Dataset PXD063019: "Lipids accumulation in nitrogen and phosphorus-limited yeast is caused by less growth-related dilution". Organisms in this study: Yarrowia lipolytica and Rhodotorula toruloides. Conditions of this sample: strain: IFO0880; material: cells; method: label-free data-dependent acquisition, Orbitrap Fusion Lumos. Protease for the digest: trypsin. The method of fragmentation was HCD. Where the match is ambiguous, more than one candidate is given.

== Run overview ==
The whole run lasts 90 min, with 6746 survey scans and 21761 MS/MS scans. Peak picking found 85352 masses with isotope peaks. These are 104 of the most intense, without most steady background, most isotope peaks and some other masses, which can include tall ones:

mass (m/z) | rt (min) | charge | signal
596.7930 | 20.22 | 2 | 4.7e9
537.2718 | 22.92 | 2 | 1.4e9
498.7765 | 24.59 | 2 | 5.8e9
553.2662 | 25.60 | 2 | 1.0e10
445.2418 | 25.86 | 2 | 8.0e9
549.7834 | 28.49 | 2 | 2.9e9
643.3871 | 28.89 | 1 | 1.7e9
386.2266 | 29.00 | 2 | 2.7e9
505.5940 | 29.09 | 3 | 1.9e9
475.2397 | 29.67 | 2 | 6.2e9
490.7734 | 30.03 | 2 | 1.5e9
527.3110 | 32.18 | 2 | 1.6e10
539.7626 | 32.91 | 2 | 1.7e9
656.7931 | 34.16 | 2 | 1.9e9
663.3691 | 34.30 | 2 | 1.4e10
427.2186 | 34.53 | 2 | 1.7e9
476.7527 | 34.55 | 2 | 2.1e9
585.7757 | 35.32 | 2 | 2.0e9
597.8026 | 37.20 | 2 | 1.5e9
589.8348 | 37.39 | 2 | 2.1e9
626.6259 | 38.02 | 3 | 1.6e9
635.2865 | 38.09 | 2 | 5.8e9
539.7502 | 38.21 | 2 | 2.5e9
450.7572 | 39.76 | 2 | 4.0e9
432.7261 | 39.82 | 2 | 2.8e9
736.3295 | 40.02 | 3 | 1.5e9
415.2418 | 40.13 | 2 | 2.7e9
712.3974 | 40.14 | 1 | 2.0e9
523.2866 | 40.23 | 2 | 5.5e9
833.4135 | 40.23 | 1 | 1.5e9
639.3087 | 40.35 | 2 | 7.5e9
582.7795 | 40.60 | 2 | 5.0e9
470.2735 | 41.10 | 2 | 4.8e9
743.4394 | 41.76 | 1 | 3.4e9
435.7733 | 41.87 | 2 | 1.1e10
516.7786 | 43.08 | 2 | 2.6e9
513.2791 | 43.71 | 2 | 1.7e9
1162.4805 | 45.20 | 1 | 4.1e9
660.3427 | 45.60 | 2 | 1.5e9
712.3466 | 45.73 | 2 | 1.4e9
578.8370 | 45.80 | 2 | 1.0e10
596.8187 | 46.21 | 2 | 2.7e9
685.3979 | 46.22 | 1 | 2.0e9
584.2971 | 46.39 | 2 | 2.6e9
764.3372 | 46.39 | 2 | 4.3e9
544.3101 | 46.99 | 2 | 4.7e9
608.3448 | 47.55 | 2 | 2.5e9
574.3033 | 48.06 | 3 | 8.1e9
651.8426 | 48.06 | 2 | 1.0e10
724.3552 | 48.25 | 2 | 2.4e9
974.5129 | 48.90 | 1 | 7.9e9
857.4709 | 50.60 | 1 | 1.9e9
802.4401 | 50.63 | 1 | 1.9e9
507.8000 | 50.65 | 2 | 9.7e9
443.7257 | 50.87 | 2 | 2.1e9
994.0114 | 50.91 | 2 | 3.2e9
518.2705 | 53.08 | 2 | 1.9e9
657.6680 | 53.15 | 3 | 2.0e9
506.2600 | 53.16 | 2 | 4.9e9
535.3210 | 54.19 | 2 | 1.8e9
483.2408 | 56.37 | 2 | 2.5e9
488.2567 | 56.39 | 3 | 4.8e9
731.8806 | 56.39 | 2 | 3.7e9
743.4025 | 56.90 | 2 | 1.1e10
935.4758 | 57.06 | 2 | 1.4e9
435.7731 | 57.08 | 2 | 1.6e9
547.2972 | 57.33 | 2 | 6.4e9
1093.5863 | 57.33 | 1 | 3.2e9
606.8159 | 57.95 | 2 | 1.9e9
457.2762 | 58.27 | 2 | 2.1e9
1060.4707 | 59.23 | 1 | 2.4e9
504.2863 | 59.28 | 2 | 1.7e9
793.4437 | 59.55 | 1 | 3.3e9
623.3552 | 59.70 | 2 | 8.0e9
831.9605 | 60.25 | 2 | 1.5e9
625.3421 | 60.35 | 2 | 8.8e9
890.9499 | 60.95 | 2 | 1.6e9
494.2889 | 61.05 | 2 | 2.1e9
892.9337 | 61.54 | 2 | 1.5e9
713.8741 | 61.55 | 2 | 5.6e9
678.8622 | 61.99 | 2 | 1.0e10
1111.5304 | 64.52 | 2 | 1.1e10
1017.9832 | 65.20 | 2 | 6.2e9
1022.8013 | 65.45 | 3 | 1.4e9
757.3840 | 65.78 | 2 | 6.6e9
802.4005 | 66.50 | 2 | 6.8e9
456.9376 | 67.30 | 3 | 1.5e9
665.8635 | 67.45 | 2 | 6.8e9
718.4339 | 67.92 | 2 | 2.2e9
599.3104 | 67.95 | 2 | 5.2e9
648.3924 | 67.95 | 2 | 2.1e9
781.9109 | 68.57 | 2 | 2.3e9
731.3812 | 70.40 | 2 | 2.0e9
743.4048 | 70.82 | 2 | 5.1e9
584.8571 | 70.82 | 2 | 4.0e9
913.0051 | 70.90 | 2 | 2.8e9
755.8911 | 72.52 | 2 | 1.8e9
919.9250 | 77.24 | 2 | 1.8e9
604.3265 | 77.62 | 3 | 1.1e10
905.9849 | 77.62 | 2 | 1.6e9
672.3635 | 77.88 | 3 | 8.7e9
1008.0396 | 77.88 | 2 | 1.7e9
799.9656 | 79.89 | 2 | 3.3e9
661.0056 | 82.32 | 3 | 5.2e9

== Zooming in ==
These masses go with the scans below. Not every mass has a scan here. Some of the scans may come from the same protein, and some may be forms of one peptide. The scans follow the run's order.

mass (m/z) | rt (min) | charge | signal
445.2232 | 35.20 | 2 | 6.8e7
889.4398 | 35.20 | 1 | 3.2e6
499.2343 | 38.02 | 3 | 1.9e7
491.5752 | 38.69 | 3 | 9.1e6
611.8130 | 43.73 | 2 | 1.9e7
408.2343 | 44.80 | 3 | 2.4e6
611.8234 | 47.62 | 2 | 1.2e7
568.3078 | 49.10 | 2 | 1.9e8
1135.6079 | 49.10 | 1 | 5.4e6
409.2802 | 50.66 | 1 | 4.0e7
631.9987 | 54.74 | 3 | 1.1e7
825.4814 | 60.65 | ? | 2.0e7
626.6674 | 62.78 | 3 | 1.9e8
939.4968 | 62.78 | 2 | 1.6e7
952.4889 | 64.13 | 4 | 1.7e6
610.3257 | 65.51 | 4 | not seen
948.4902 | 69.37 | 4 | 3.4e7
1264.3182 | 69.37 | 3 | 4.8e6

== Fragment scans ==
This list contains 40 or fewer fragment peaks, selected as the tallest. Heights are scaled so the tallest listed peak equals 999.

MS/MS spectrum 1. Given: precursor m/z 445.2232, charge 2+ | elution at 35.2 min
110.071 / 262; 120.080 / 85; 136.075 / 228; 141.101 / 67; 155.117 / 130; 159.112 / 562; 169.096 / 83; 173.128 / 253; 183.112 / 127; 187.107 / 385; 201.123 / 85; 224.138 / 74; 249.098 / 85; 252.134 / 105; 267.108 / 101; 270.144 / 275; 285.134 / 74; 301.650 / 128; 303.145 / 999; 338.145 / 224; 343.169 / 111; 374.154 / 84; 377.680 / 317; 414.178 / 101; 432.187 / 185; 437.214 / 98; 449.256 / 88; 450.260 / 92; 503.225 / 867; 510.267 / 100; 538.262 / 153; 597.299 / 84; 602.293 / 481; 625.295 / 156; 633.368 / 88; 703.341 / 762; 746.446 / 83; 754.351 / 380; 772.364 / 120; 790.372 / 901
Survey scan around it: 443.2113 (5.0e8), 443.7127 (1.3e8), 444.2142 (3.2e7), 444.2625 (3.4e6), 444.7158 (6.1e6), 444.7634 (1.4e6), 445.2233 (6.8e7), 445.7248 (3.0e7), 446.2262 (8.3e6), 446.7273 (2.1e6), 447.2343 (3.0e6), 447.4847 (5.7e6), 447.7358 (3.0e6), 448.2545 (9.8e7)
Best match: VSTVAEHF - near certain, 99%
Source protein: Ammonium-dependent carbamoyl phosphate synthetase (AAT19DRAFT_16681, A0A2T0A411)
Marked peaks: {"imm(H)": 110.071, "imm(F)": 120.080, "a(2)": 159.112, "b(2)-H2O": 169.096, "internal-TV-CO": 173.128, "internal-TV-H2O": 183.112, "b(2)": 187.107, "internal-TV": 201.123, "internal-EH-H2O": 249.098, "internal-EH": 267.108, "b(3)-H2O": 270.144, "y(2)-H2O": 285.134, "y(5)++": 301.650, "y(2)": 303.145, "internal-AEH": 338.145, "y(6)-H2O++": 343.169, "y(3)-H2O": 414.178, "y(3)": 432.187, "internal-VAEH": 437.214, "y(4)": 503.225, "y(5)": 602.293, "y(6)": 703.341, "y(7)-H2O": 772.364, "y(7)": 790.372}

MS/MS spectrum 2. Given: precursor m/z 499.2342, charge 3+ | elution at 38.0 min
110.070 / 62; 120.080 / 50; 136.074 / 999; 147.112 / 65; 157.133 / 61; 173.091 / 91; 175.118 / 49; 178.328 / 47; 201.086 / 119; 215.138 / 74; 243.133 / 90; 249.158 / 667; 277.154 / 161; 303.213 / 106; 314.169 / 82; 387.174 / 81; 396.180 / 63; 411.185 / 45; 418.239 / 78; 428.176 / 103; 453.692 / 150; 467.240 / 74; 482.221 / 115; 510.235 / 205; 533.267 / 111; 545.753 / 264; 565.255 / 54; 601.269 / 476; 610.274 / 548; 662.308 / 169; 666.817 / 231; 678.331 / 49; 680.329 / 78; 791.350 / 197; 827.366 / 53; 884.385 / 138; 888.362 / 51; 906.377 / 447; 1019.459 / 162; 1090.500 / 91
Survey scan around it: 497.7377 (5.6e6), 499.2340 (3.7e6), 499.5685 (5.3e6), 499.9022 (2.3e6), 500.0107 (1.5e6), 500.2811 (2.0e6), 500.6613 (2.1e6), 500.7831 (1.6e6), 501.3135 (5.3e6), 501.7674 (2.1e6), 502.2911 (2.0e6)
Best match: YLEALDEEDDRK - near certain, 99%
Source protein: Ammonium-dependent carbamoyl phosphate synthetase (AAT19DRAFT_16681, A0A2T0A411)
Marked peaks: {"imm(Y)": 136.074, "y(1)": 147.112, "internal-EA-CO": 173.091, "internal-EA": 201.086, "internal-LE-CO": 215.138, "internal-LE": 243.133, "a(2)": 249.158, "b(2)": 277.154, "y(2)": 303.213, "internal-LEA": 314.169, "y(6)-H2O++": 387.174, "y(6)++": 396.180, "y(3)": 418.239, "y(7)++": 453.692, "y(8)++": 510.235, "y(4)": 533.267, "y(9)++": 545.753, "y(10)-H2O++": 601.269, "y(10)++": 610.274, "y(5)": 662.308, "y(11)++": 666.817, "y(6)": 791.350, "y(7)-H2O": 888.362, "y(7)": 906.377, "y(8)": 1019.459, "y(9)": 1090.500}

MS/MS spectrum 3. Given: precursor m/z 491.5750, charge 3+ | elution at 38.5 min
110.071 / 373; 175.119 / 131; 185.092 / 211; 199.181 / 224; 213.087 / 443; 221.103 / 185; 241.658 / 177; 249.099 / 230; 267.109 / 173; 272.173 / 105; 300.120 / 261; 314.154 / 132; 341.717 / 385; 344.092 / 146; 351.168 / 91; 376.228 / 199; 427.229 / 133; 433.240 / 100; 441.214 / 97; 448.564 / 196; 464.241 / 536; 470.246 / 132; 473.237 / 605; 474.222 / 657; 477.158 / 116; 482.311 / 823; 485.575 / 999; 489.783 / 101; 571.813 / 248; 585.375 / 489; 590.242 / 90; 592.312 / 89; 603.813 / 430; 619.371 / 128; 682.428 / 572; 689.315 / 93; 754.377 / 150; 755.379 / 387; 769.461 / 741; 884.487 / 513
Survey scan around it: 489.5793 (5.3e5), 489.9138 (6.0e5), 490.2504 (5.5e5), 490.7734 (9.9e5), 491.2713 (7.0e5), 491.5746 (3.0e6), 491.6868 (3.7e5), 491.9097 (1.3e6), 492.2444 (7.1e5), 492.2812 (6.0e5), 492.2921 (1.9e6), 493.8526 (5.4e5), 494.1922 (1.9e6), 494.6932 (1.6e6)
Best match: EHC(+125.05)IVM(+15.99)HPLPR - near certain, 99%
Source protein: Ammonium-dependent carbamoyl phosphate synthetase (AAT19DRAFT_16681, A0A2T0A411)
Marked peaks: {"imm(H)": 110.071, "y(1)": 175.119, "y(4)++": 241.658, "b(2)-H2O": 249.099, "b(2)": 267.109, "y(2)": 272.173, "y(7)++": 433.240, "y(10)+++": 448.564, "parent-CH4SO+++": 470.246, "b(3)-H2O": 477.158, "y(4)": 482.311, "parent-H2O+++": 485.575, "y(8)++": 489.783, "y(9)-CH4SO++": 571.813, "b(4)-H2O": 590.242, "y(9)++": 603.813, "y(5)": 619.371, "b(5)-H2O": 689.315}

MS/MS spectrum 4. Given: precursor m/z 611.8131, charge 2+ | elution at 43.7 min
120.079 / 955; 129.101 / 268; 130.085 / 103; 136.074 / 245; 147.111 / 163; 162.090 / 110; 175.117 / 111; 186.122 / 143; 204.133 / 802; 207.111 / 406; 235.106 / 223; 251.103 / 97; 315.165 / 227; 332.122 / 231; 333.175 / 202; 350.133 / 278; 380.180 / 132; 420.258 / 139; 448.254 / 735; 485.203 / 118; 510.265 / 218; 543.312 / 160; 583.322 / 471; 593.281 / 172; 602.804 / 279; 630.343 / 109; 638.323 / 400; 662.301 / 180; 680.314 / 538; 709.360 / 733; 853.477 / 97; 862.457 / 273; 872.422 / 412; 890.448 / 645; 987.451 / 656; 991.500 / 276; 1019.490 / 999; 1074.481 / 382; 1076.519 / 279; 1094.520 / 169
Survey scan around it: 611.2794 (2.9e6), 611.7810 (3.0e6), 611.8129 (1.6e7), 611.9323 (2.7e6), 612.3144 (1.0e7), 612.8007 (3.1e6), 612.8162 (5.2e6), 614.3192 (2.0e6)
Best match: RSYWSPLEGK - near certain, 99%
Source protein: Ammonium-dependent carbamoyl phosphate synthetase (AAT19DRAFT_16681, A0A2T0A411)
Marked peaks: {"y(1)-H2O": 129.101, "y(1)-NH3": 130.085, "imm(Y)": 136.074, "y(1)": 147.111, "y(2)-H2O": 186.122, "y(2)": 204.133, "y(3)-H2O": 315.165, "y(3)": 333.175, "b(6)-H2O++": 380.180, "y(5)": 543.312, "b(4)": 593.281, "parent-H2O++": 602.804, "y(6)": 630.343, "b(5)-H2O": 662.301, "b(5)": 680.314, "a(7)": 862.457, "b(7)": 890.448, "a(8)": 991.500, "b(8)": 1019.490, "b(9)": 1076.519}
Likely interfering peptide: FSDYAQTFSR (2+, m/z 611.28): y(1) 175.117, b(2) 235.106, b(3) 350.133, y(4) 510.265, y(5) 638.323, y(6) 709.360, y(7) 872.422, y(8) 987.451, y(9) 1074.481

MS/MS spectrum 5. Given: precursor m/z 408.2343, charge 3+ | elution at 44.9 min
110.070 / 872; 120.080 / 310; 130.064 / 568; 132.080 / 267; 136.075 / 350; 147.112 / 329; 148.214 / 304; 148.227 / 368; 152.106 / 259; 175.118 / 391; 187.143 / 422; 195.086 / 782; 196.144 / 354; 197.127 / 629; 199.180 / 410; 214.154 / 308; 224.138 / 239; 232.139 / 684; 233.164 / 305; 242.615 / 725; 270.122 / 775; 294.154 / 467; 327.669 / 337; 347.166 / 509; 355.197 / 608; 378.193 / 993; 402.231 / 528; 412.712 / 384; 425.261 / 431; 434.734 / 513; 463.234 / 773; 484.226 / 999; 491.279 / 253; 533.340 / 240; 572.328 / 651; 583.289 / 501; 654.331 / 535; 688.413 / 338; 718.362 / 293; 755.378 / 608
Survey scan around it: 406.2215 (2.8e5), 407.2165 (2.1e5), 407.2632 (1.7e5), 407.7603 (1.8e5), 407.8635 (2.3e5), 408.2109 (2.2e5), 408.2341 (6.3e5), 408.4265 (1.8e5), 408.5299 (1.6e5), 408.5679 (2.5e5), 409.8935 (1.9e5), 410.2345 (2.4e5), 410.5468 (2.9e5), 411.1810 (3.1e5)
Best match: QLLLTAVHDGR - near certain, 99%
Source protein: Ammonium-dependent carbamoyl phosphate synthetase (AAT19DRAFT_16681, A0A2T0A411)
Marked peaks: {"imm(H)": 110.070, "y(1)": 175.118, "a(2)": 214.154, "b(2)-H2O": 224.138, "y(2)": 232.139, "y(4)++": 242.615, "y(6)++": 327.669, "y(3)": 347.166, "y(7)++": 378.193, "parent-H2O+++": 402.231, "y(8)++": 434.734, "y(4)": 484.226, "y(9)++": 491.279, "y(5)": 583.289, "y(6)": 654.331, "y(7)": 755.378}

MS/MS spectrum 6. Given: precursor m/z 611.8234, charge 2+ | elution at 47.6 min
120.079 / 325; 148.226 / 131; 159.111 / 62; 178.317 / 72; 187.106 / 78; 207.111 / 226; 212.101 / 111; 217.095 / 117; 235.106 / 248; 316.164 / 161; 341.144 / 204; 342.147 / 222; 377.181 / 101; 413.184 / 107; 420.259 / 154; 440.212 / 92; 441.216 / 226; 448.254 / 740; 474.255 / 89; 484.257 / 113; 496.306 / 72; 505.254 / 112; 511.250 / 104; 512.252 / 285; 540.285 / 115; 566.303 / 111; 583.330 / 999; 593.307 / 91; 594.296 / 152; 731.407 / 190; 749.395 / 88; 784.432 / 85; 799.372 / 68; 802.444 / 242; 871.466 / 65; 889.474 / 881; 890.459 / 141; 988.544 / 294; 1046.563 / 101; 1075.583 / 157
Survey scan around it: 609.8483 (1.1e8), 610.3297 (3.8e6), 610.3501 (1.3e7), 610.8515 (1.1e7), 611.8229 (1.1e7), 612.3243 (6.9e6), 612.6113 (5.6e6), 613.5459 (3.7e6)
Best match: FSVSATRPSLAS - near certain, 99%
Source protein: Ammonium-dependent carbamoyl phosphate synthetase (AAT19DRAFT_16681, A0A2T0A411)
Marked peaks: {"imm(F)": 120.079, "internal-SV-CO": 159.111, "internal-SV": 187.106, "a(2)": 207.111, "b(2)-H2O": 217.095, "b(2)": 235.106, "b(3)-H2O": 316.164, "y(5)": 474.255, "y(7)": 731.407, "b(7)": 749.395, "y(8)-H2O": 784.432, "y(8)": 802.444, "y(9)-H2O": 871.466, "y(9)": 889.474, "y(10)": 988.544, "b(10)": 1046.563, "y(11)": 1075.583}

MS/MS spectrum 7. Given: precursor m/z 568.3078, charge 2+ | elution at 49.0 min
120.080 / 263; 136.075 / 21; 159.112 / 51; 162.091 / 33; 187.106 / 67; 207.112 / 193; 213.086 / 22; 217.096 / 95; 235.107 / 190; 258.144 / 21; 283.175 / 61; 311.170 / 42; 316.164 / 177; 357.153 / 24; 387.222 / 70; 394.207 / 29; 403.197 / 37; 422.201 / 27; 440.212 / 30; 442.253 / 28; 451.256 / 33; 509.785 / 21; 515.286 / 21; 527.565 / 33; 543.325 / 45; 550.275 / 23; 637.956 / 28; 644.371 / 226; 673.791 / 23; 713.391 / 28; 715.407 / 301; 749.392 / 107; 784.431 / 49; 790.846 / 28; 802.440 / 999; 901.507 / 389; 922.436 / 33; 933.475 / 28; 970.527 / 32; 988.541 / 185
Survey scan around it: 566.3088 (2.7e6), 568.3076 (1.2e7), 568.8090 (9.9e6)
Relative to scan 6, the neutral mass is about 87.03 Da lighter. The peaks in common include scan 6's b(2) and b(7). Moved by the same mass: scan 6's y(5) to 387.222 (y(4) here), y(7) to 644.371 (y(6) here), y(8) to 715.407 (y(7) here), y(9) to 802.440 (y(8) here), y(10) to 901.507 (y(9) here).
Best match: FSVSATRPSLA - near certain, 99%
Source protein: Ammonium-dependent carbamoyl phosphate synthetase (AAT19DRAFT_16681, A0A2T0A411)
Marked peaks: {"imm(F)": 120.080, "internal-SV-CO": 159.112, "internal-SV": 187.106, "a(2)": 207.112, "b(2)-H2O": 217.096, "b(2)": 235.107, "internal-VSA": 258.144, "b(3)-H2O": 316.164, "y(4)": 387.222, "b(4)-H2O": 403.197, "y(9)-H2O++": 442.253, "y(9)++": 451.256, "y(5)": 543.325, "y(6)": 644.371, "y(7)": 715.407, "b(7)": 749.392, "y(8)-H2O": 784.431, "y(8)": 802.440, "y(9)": 901.507, "b(9)": 933.475, "y(10)-H2O": 970.527, "y(10)": 988.541}

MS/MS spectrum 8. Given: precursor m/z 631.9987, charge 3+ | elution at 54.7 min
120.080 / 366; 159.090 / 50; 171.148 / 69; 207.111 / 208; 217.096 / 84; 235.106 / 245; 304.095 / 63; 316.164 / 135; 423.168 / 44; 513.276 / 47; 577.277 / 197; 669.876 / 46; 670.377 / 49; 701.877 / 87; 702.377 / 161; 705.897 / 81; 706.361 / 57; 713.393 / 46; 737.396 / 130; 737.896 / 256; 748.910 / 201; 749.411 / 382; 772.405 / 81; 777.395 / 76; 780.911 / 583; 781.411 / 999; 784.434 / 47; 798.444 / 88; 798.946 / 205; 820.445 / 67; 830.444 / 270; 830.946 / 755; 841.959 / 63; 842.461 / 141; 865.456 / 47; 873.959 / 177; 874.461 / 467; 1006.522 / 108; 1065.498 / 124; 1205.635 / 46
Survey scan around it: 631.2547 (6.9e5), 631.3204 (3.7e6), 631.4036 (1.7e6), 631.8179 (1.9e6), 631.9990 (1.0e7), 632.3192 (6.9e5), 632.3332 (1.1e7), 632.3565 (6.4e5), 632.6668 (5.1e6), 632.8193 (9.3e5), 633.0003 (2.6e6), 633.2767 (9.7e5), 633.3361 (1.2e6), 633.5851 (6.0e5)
Best match: FSVSATRPSLASIGM(+15.99)PTR - very likely, 90%
Source protein: Ammonium-dependent carbamoyl phosphate synthetase (AAT19DRAFT_16681, A0A2T0A411)
Marked peaks: {"imm(F)": 120.080, "a(2)": 207.111, "b(2)-H2O": 217.096, "b(2)": 235.106, "b(3)-H2O": 316.164, "y(5)-CH4SO": 513.276, "y(5)": 577.277, "y(13)-CH4SO++": 669.876, "y(13)-CH4SO++ isotope": 670.377, "y(13)++": 701.877, "y(7)-CH4SO": 713.393, "y(14)++": 737.396, "y(15)-CH4SO++": 748.910, "y(15)-NH3++": 772.405, "y(7)": 777.395, "y(15)++": 780.911, "y(15)++ isotope": 781.411, "y(8)-CH4SO": 784.434, "y(16)-CH4SO++": 798.444, "y(16)++": 830.444, "y(17)-CH4SO++": 841.959, "y(17)-NH3++": 865.456, "y(17)++": 873.959}

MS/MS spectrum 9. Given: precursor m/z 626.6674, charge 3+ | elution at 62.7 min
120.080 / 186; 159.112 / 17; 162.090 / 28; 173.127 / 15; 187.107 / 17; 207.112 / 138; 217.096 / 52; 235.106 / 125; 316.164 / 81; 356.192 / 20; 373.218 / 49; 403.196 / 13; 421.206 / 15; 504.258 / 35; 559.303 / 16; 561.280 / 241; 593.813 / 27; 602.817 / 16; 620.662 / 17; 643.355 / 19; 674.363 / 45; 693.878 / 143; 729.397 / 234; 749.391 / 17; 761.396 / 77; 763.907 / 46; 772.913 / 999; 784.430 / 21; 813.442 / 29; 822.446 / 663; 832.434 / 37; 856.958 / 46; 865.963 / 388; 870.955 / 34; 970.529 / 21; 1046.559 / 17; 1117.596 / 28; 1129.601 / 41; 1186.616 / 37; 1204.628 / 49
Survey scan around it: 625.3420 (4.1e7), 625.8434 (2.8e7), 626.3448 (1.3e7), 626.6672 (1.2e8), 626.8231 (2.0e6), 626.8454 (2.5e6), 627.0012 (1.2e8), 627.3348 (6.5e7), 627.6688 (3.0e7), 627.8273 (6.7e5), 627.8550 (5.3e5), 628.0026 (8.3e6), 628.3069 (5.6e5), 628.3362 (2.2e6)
Relative to scan 8, the neutral mass is about 15.99 Da lighter. Shared peaks include scan 8's b(2). Shifted by that mass, divided by the ion's charge: that scan's y(5) to 561.280, y(7) to 761.396, y(13)++ to 693.878, y(14)++ to 729.397, y(15)++ to 772.913.
Best match: FSVSATRPSLASIGMPTR - near certain, 99%
Source protein: Ammonium-dependent carbamoyl phosphate synthetase (AAT19DRAFT_16681, A0A2T0A411)
Marked peaks: {"imm(F)": 120.080, "internal-SV-CO": 159.112, "internal-SV": 187.107, "a(2)": 207.112, "b(2)-H2O": 217.096, "b(2)": 235.106, "b(3)-H2O": 316.164, "y(3)-NH3": 356.192, "y(3)": 373.218, "b(4)-H2O": 403.196, "b(4)": 421.206, "y(4)": 504.258, "b(11)++": 559.303, "y(5)": 561.280, "b(12)-H2O++": 593.813, "b(12)++": 602.817, "parent-H2O+++": 620.662, "y(12)++": 643.355, "y(6)": 674.363, "y(13)++": 693.878, "y(14)++": 729.397, "b(7)": 749.391, "y(7)": 761.396, "y(15)-H2O++": 763.907, "y(15)++": 772.913, "y(16)-H2O++": 813.442, "y(16)++": 822.446, "y(8)": 832.434, "y(17)-H2O++": 856.958, "y(17)++": 865.963, "b(10)": 1046.559, "b(11)": 1117.596, "y(11)": 1129.601, "b(12)-H2O": 1186.616, "b(12)": 1204.628}

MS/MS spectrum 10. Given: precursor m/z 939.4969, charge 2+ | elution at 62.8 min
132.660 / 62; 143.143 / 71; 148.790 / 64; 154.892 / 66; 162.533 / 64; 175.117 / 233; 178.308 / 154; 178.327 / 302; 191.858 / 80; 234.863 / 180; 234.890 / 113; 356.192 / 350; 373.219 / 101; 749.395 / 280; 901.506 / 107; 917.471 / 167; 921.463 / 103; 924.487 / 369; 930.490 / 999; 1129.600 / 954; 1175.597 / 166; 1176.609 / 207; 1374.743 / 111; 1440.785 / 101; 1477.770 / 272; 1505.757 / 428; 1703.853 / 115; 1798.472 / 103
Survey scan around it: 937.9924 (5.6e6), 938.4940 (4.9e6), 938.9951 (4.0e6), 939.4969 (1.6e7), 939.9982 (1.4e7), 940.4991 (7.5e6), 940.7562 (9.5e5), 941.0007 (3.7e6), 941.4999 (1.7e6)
The same neutral mass as scan 9, at another charge and at about the same time. Recurring here: scan 9's b(7), y(3) and y(11).
Best match: FSVSATRPSLASIGMPTR - toss-up, 60%
Source protein: Ammonium-dependent carbamoyl phosphate synthetase (AAT19DRAFT_16681, A0A2T0A411), if the peptide is right
Marked peaks: {"y(1)": 175.117, "y(3)-NH3": 356.192, "y(3)": 373.219, "b(7)": 749.395, "parent-H2O++": 930.490, "y(11)": 1129.600, "b(14)": 1374.743, "y(14)-NH3": 1440.785, "a(15)": 1477.770, "b(15)": 1505.757, "b(17)": 1703.853}

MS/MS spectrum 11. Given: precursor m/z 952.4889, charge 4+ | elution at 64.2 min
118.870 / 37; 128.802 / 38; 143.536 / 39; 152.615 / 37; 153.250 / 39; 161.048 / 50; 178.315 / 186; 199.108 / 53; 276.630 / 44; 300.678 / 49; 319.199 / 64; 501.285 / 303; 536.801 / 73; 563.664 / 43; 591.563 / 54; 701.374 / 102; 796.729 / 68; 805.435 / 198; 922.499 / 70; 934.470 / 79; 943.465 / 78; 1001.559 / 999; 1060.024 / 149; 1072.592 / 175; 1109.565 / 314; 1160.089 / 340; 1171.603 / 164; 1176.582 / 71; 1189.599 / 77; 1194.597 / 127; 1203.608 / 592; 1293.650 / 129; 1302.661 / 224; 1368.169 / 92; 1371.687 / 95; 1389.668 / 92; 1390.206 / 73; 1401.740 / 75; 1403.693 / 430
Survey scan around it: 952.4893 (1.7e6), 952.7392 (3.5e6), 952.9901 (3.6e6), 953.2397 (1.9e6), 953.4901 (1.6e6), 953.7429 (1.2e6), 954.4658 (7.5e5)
Best match: FSVSATRPSLASIGM(+15.99)PTRENVTSPTMAPVSSQALATK - very likely, 90%
Source protein: Ammonium-dependent carbamoyl phosphate synthetase (AAT19DRAFT_16681, A0A2T0A411)
Marked peaks: {"internal-PT": 199.108, "y(3)": 319.199, "y(10)++": 501.285, "y(11)++": 536.801, "y(14)++": 701.374, "y(8)": 805.435, "y(10)": 1001.559, "b(20)++": 1060.024, "y(11)": 1072.592, "b(21)++": 1109.565, "b(22)++": 1160.089, "b(23)-H2O++": 1194.597, "b(23)++": 1203.608, "b(25)-H2O++": 1293.650, "b(25)++": 1302.661, "b(26)++": 1368.169, "y(14)": 1401.740, "b(27)++": 1403.693}

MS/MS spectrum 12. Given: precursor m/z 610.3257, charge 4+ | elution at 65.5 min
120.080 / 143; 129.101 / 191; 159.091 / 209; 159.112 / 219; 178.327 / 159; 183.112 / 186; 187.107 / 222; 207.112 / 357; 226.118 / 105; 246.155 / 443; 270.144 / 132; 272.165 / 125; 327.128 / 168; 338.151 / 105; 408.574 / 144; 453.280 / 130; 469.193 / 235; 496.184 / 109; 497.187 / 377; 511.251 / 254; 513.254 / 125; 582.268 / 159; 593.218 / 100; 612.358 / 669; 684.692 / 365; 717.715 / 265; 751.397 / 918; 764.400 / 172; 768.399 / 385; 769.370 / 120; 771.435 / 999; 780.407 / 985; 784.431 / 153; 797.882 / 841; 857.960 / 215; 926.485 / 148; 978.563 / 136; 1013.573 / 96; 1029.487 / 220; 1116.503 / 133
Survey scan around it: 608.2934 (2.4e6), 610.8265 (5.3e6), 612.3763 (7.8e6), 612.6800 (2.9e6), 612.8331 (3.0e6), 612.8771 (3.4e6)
Best match: VSTVAEHFSAWPLNKPIVTDAR - near certain, 99%
Source protein: Ammonium-dependent carbamoyl phosphate synthetase (AAT19DRAFT_16681, A0A2T0A411)
Marked peaks: {"imm(F)": 120.080, "imm(W)": 159.091, "a(2)": 159.112, "b(2)": 187.107, "y(2)": 246.155, "b(3)-H2O": 270.144, "y(11)+++": 408.574, "internal-PLNK": 453.280, "y(11)++": 612.358, "y(18)+++": 684.692, "y(19)+++": 717.715, "y(20)+++": 751.397, "y(7)": 771.435, "y(21)+++": 780.407, "y(14)++": 784.431, "y(15)++": 857.960, "y(16)++": 926.485, "y(9)": 1013.573}

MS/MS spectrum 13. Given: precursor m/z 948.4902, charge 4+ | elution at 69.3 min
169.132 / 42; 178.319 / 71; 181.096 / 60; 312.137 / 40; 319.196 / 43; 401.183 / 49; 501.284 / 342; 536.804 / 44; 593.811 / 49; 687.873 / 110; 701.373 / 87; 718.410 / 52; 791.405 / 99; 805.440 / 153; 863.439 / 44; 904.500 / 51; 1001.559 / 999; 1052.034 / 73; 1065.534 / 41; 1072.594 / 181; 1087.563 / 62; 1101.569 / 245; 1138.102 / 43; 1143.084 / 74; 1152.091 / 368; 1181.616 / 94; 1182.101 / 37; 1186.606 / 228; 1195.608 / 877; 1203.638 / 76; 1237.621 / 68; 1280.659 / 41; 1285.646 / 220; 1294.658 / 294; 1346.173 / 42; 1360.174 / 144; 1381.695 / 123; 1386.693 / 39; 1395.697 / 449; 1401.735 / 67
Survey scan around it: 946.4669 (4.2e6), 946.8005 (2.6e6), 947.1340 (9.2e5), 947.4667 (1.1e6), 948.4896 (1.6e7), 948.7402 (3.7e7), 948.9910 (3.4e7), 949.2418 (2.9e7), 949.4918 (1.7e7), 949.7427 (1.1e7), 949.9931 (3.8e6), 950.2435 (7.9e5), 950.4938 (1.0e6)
Relative to scan 11, the neutral mass is about 15.99 Da lighter. Shared peaks include that scan's y(3), y(8), y(10), y(10)++, y(11), y(11)++, y(14) and y(14)++. Shifted by that mass, divided by the ion's charge: that scan's b(20)++ to 1052.034, b(21)++ to 1101.569, b(22)++ to 1152.091, b(23)++ to 1195.608, b(25)++ to 1294.658.
Best match: FSVSATRPSLASIGMPTRENVTSPTMAPVSSQALATK - very likely, 90%
Source protein: Ammonium-dependent carbamoyl phosphate synthetase (AAT19DRAFT_16681, A0A2T0A411)
Marked peaks: {"y(3)": 319.196, "internal-PTMA": 401.183, "y(10)++": 501.284, "y(11)++": 536.804, "b(12)-H2O++": 593.811, "b(14)++": 687.873, "y(14)++": 701.373, "y(7)": 718.410, "y(8)": 805.440, "b(25)+++": 863.439, "y(9)": 904.500, "y(10)": 1001.559, "b(20)++": 1052.034, "y(11)": 1072.594, "b(21)++": 1101.569, "b(22)-H2O++": 1143.084, "b(22)++": 1152.091, "b(23)++": 1195.608, "y(12)": 1203.638, "y(24)++": 1237.621, "b(25)-H2O++": 1285.646, "b(25)++": 1294.658, "b(26)++": 1360.174, "b(27)-H2O++": 1386.693, "b(27)++": 1395.697, "y(14)": 1401.735}

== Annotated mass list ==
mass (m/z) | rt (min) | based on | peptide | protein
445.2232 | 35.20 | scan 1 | VSTVAEHF | Ammonium-dependent carbamoyl phosphate synthetase (A0A2T0A411)
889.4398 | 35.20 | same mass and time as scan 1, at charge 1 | VSTVAEHF | Ammonium-dependent carbamoyl phosphate synthetase (A0A2T0A411)
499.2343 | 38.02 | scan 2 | YLEALDEEDDRK | Ammonium-dependent carbamoyl phosphate synthetase (A0A2T0A411)
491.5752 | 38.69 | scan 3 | EHC(+125.05)IVM(+15.99)HPLPR | Ammonium-dependent carbamoyl phosphate synthetase (A0A2T0A411)
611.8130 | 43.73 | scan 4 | RSYWSPLEGK | Ammonium-dependent carbamoyl phosphate synthetase (A0A2T0A411)
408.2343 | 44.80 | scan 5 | QLLLTAVHDGR | Ammonium-dependent carbamoyl phosphate synthetase (A0A2T0A411)
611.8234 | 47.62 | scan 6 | FSVSATRPSLAS | Ammonium-dependent carbamoyl phosphate synthetase (A0A2T0A411)
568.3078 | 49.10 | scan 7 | FSVSATRPSLA | Ammonium-dependent carbamoyl phosphate synthetase (A0A2T0A411)
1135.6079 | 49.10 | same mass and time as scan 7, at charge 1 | FSVSATRPSLA | Ammonium-dependent carbamoyl phosphate synthetase (A0A2T0A411)
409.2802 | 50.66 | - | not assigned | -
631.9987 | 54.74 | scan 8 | FSVSATRPSLASIGM(+15.99)PTR | Ammonium-dependent carbamoyl phosphate synthetase (A0A2T0A411)
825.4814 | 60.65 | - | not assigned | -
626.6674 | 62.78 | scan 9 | FSVSATRPSLASIGMPTR | Ammonium-dependent carbamoyl phosphate synthetase (A0A2T0A411)
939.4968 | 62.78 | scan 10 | FSVSATRPSLASIGMPTR (uncertain) | Ammonium-dependent carbamoyl phosphate synthetase (A0A2T0A411), if the peptide is right
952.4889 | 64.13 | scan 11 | FSVSATRPSLASIGM(+15.99)PTRENVTSPTMAPVSSQALATK | Ammonium-dependent carbamoyl phosphate synthetase (A0A2T0A411)
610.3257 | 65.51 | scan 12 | VSTVAEHFSAWPLNKPIVTDAR | Ammonium-dependent carbamoyl phosphate synthetase (A0A2T0A411)
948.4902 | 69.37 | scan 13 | FSVSATRPSLASIGMPTRENVTSPTMAPVSSQALATK | Ammonium-dependent carbamoyl phosphate synthetase (A0A2T0A411)
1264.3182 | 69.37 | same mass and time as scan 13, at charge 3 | FSVSATRPSLASIGMPTRENVTSPTMAPVSSQALATK | Ammonium-dependent carbamoyl phosphate synthetase (A0A2T0A411)

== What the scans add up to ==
- Scans 1, 2, 3, 4, 5, 6, 7, 8, 9, 11, 12 and 13: 10 peptides of Ammonium-dependent carbamoyl phosphate synthetase (AAT19DRAFT_16681, A0A2T0A411). These scans cover residues 1408-1419, 1614-1635, 1746-1756, 1798-1807, 1856-1892 and 2203-2213 of its 2253 residues. Scan 10 may belong here too.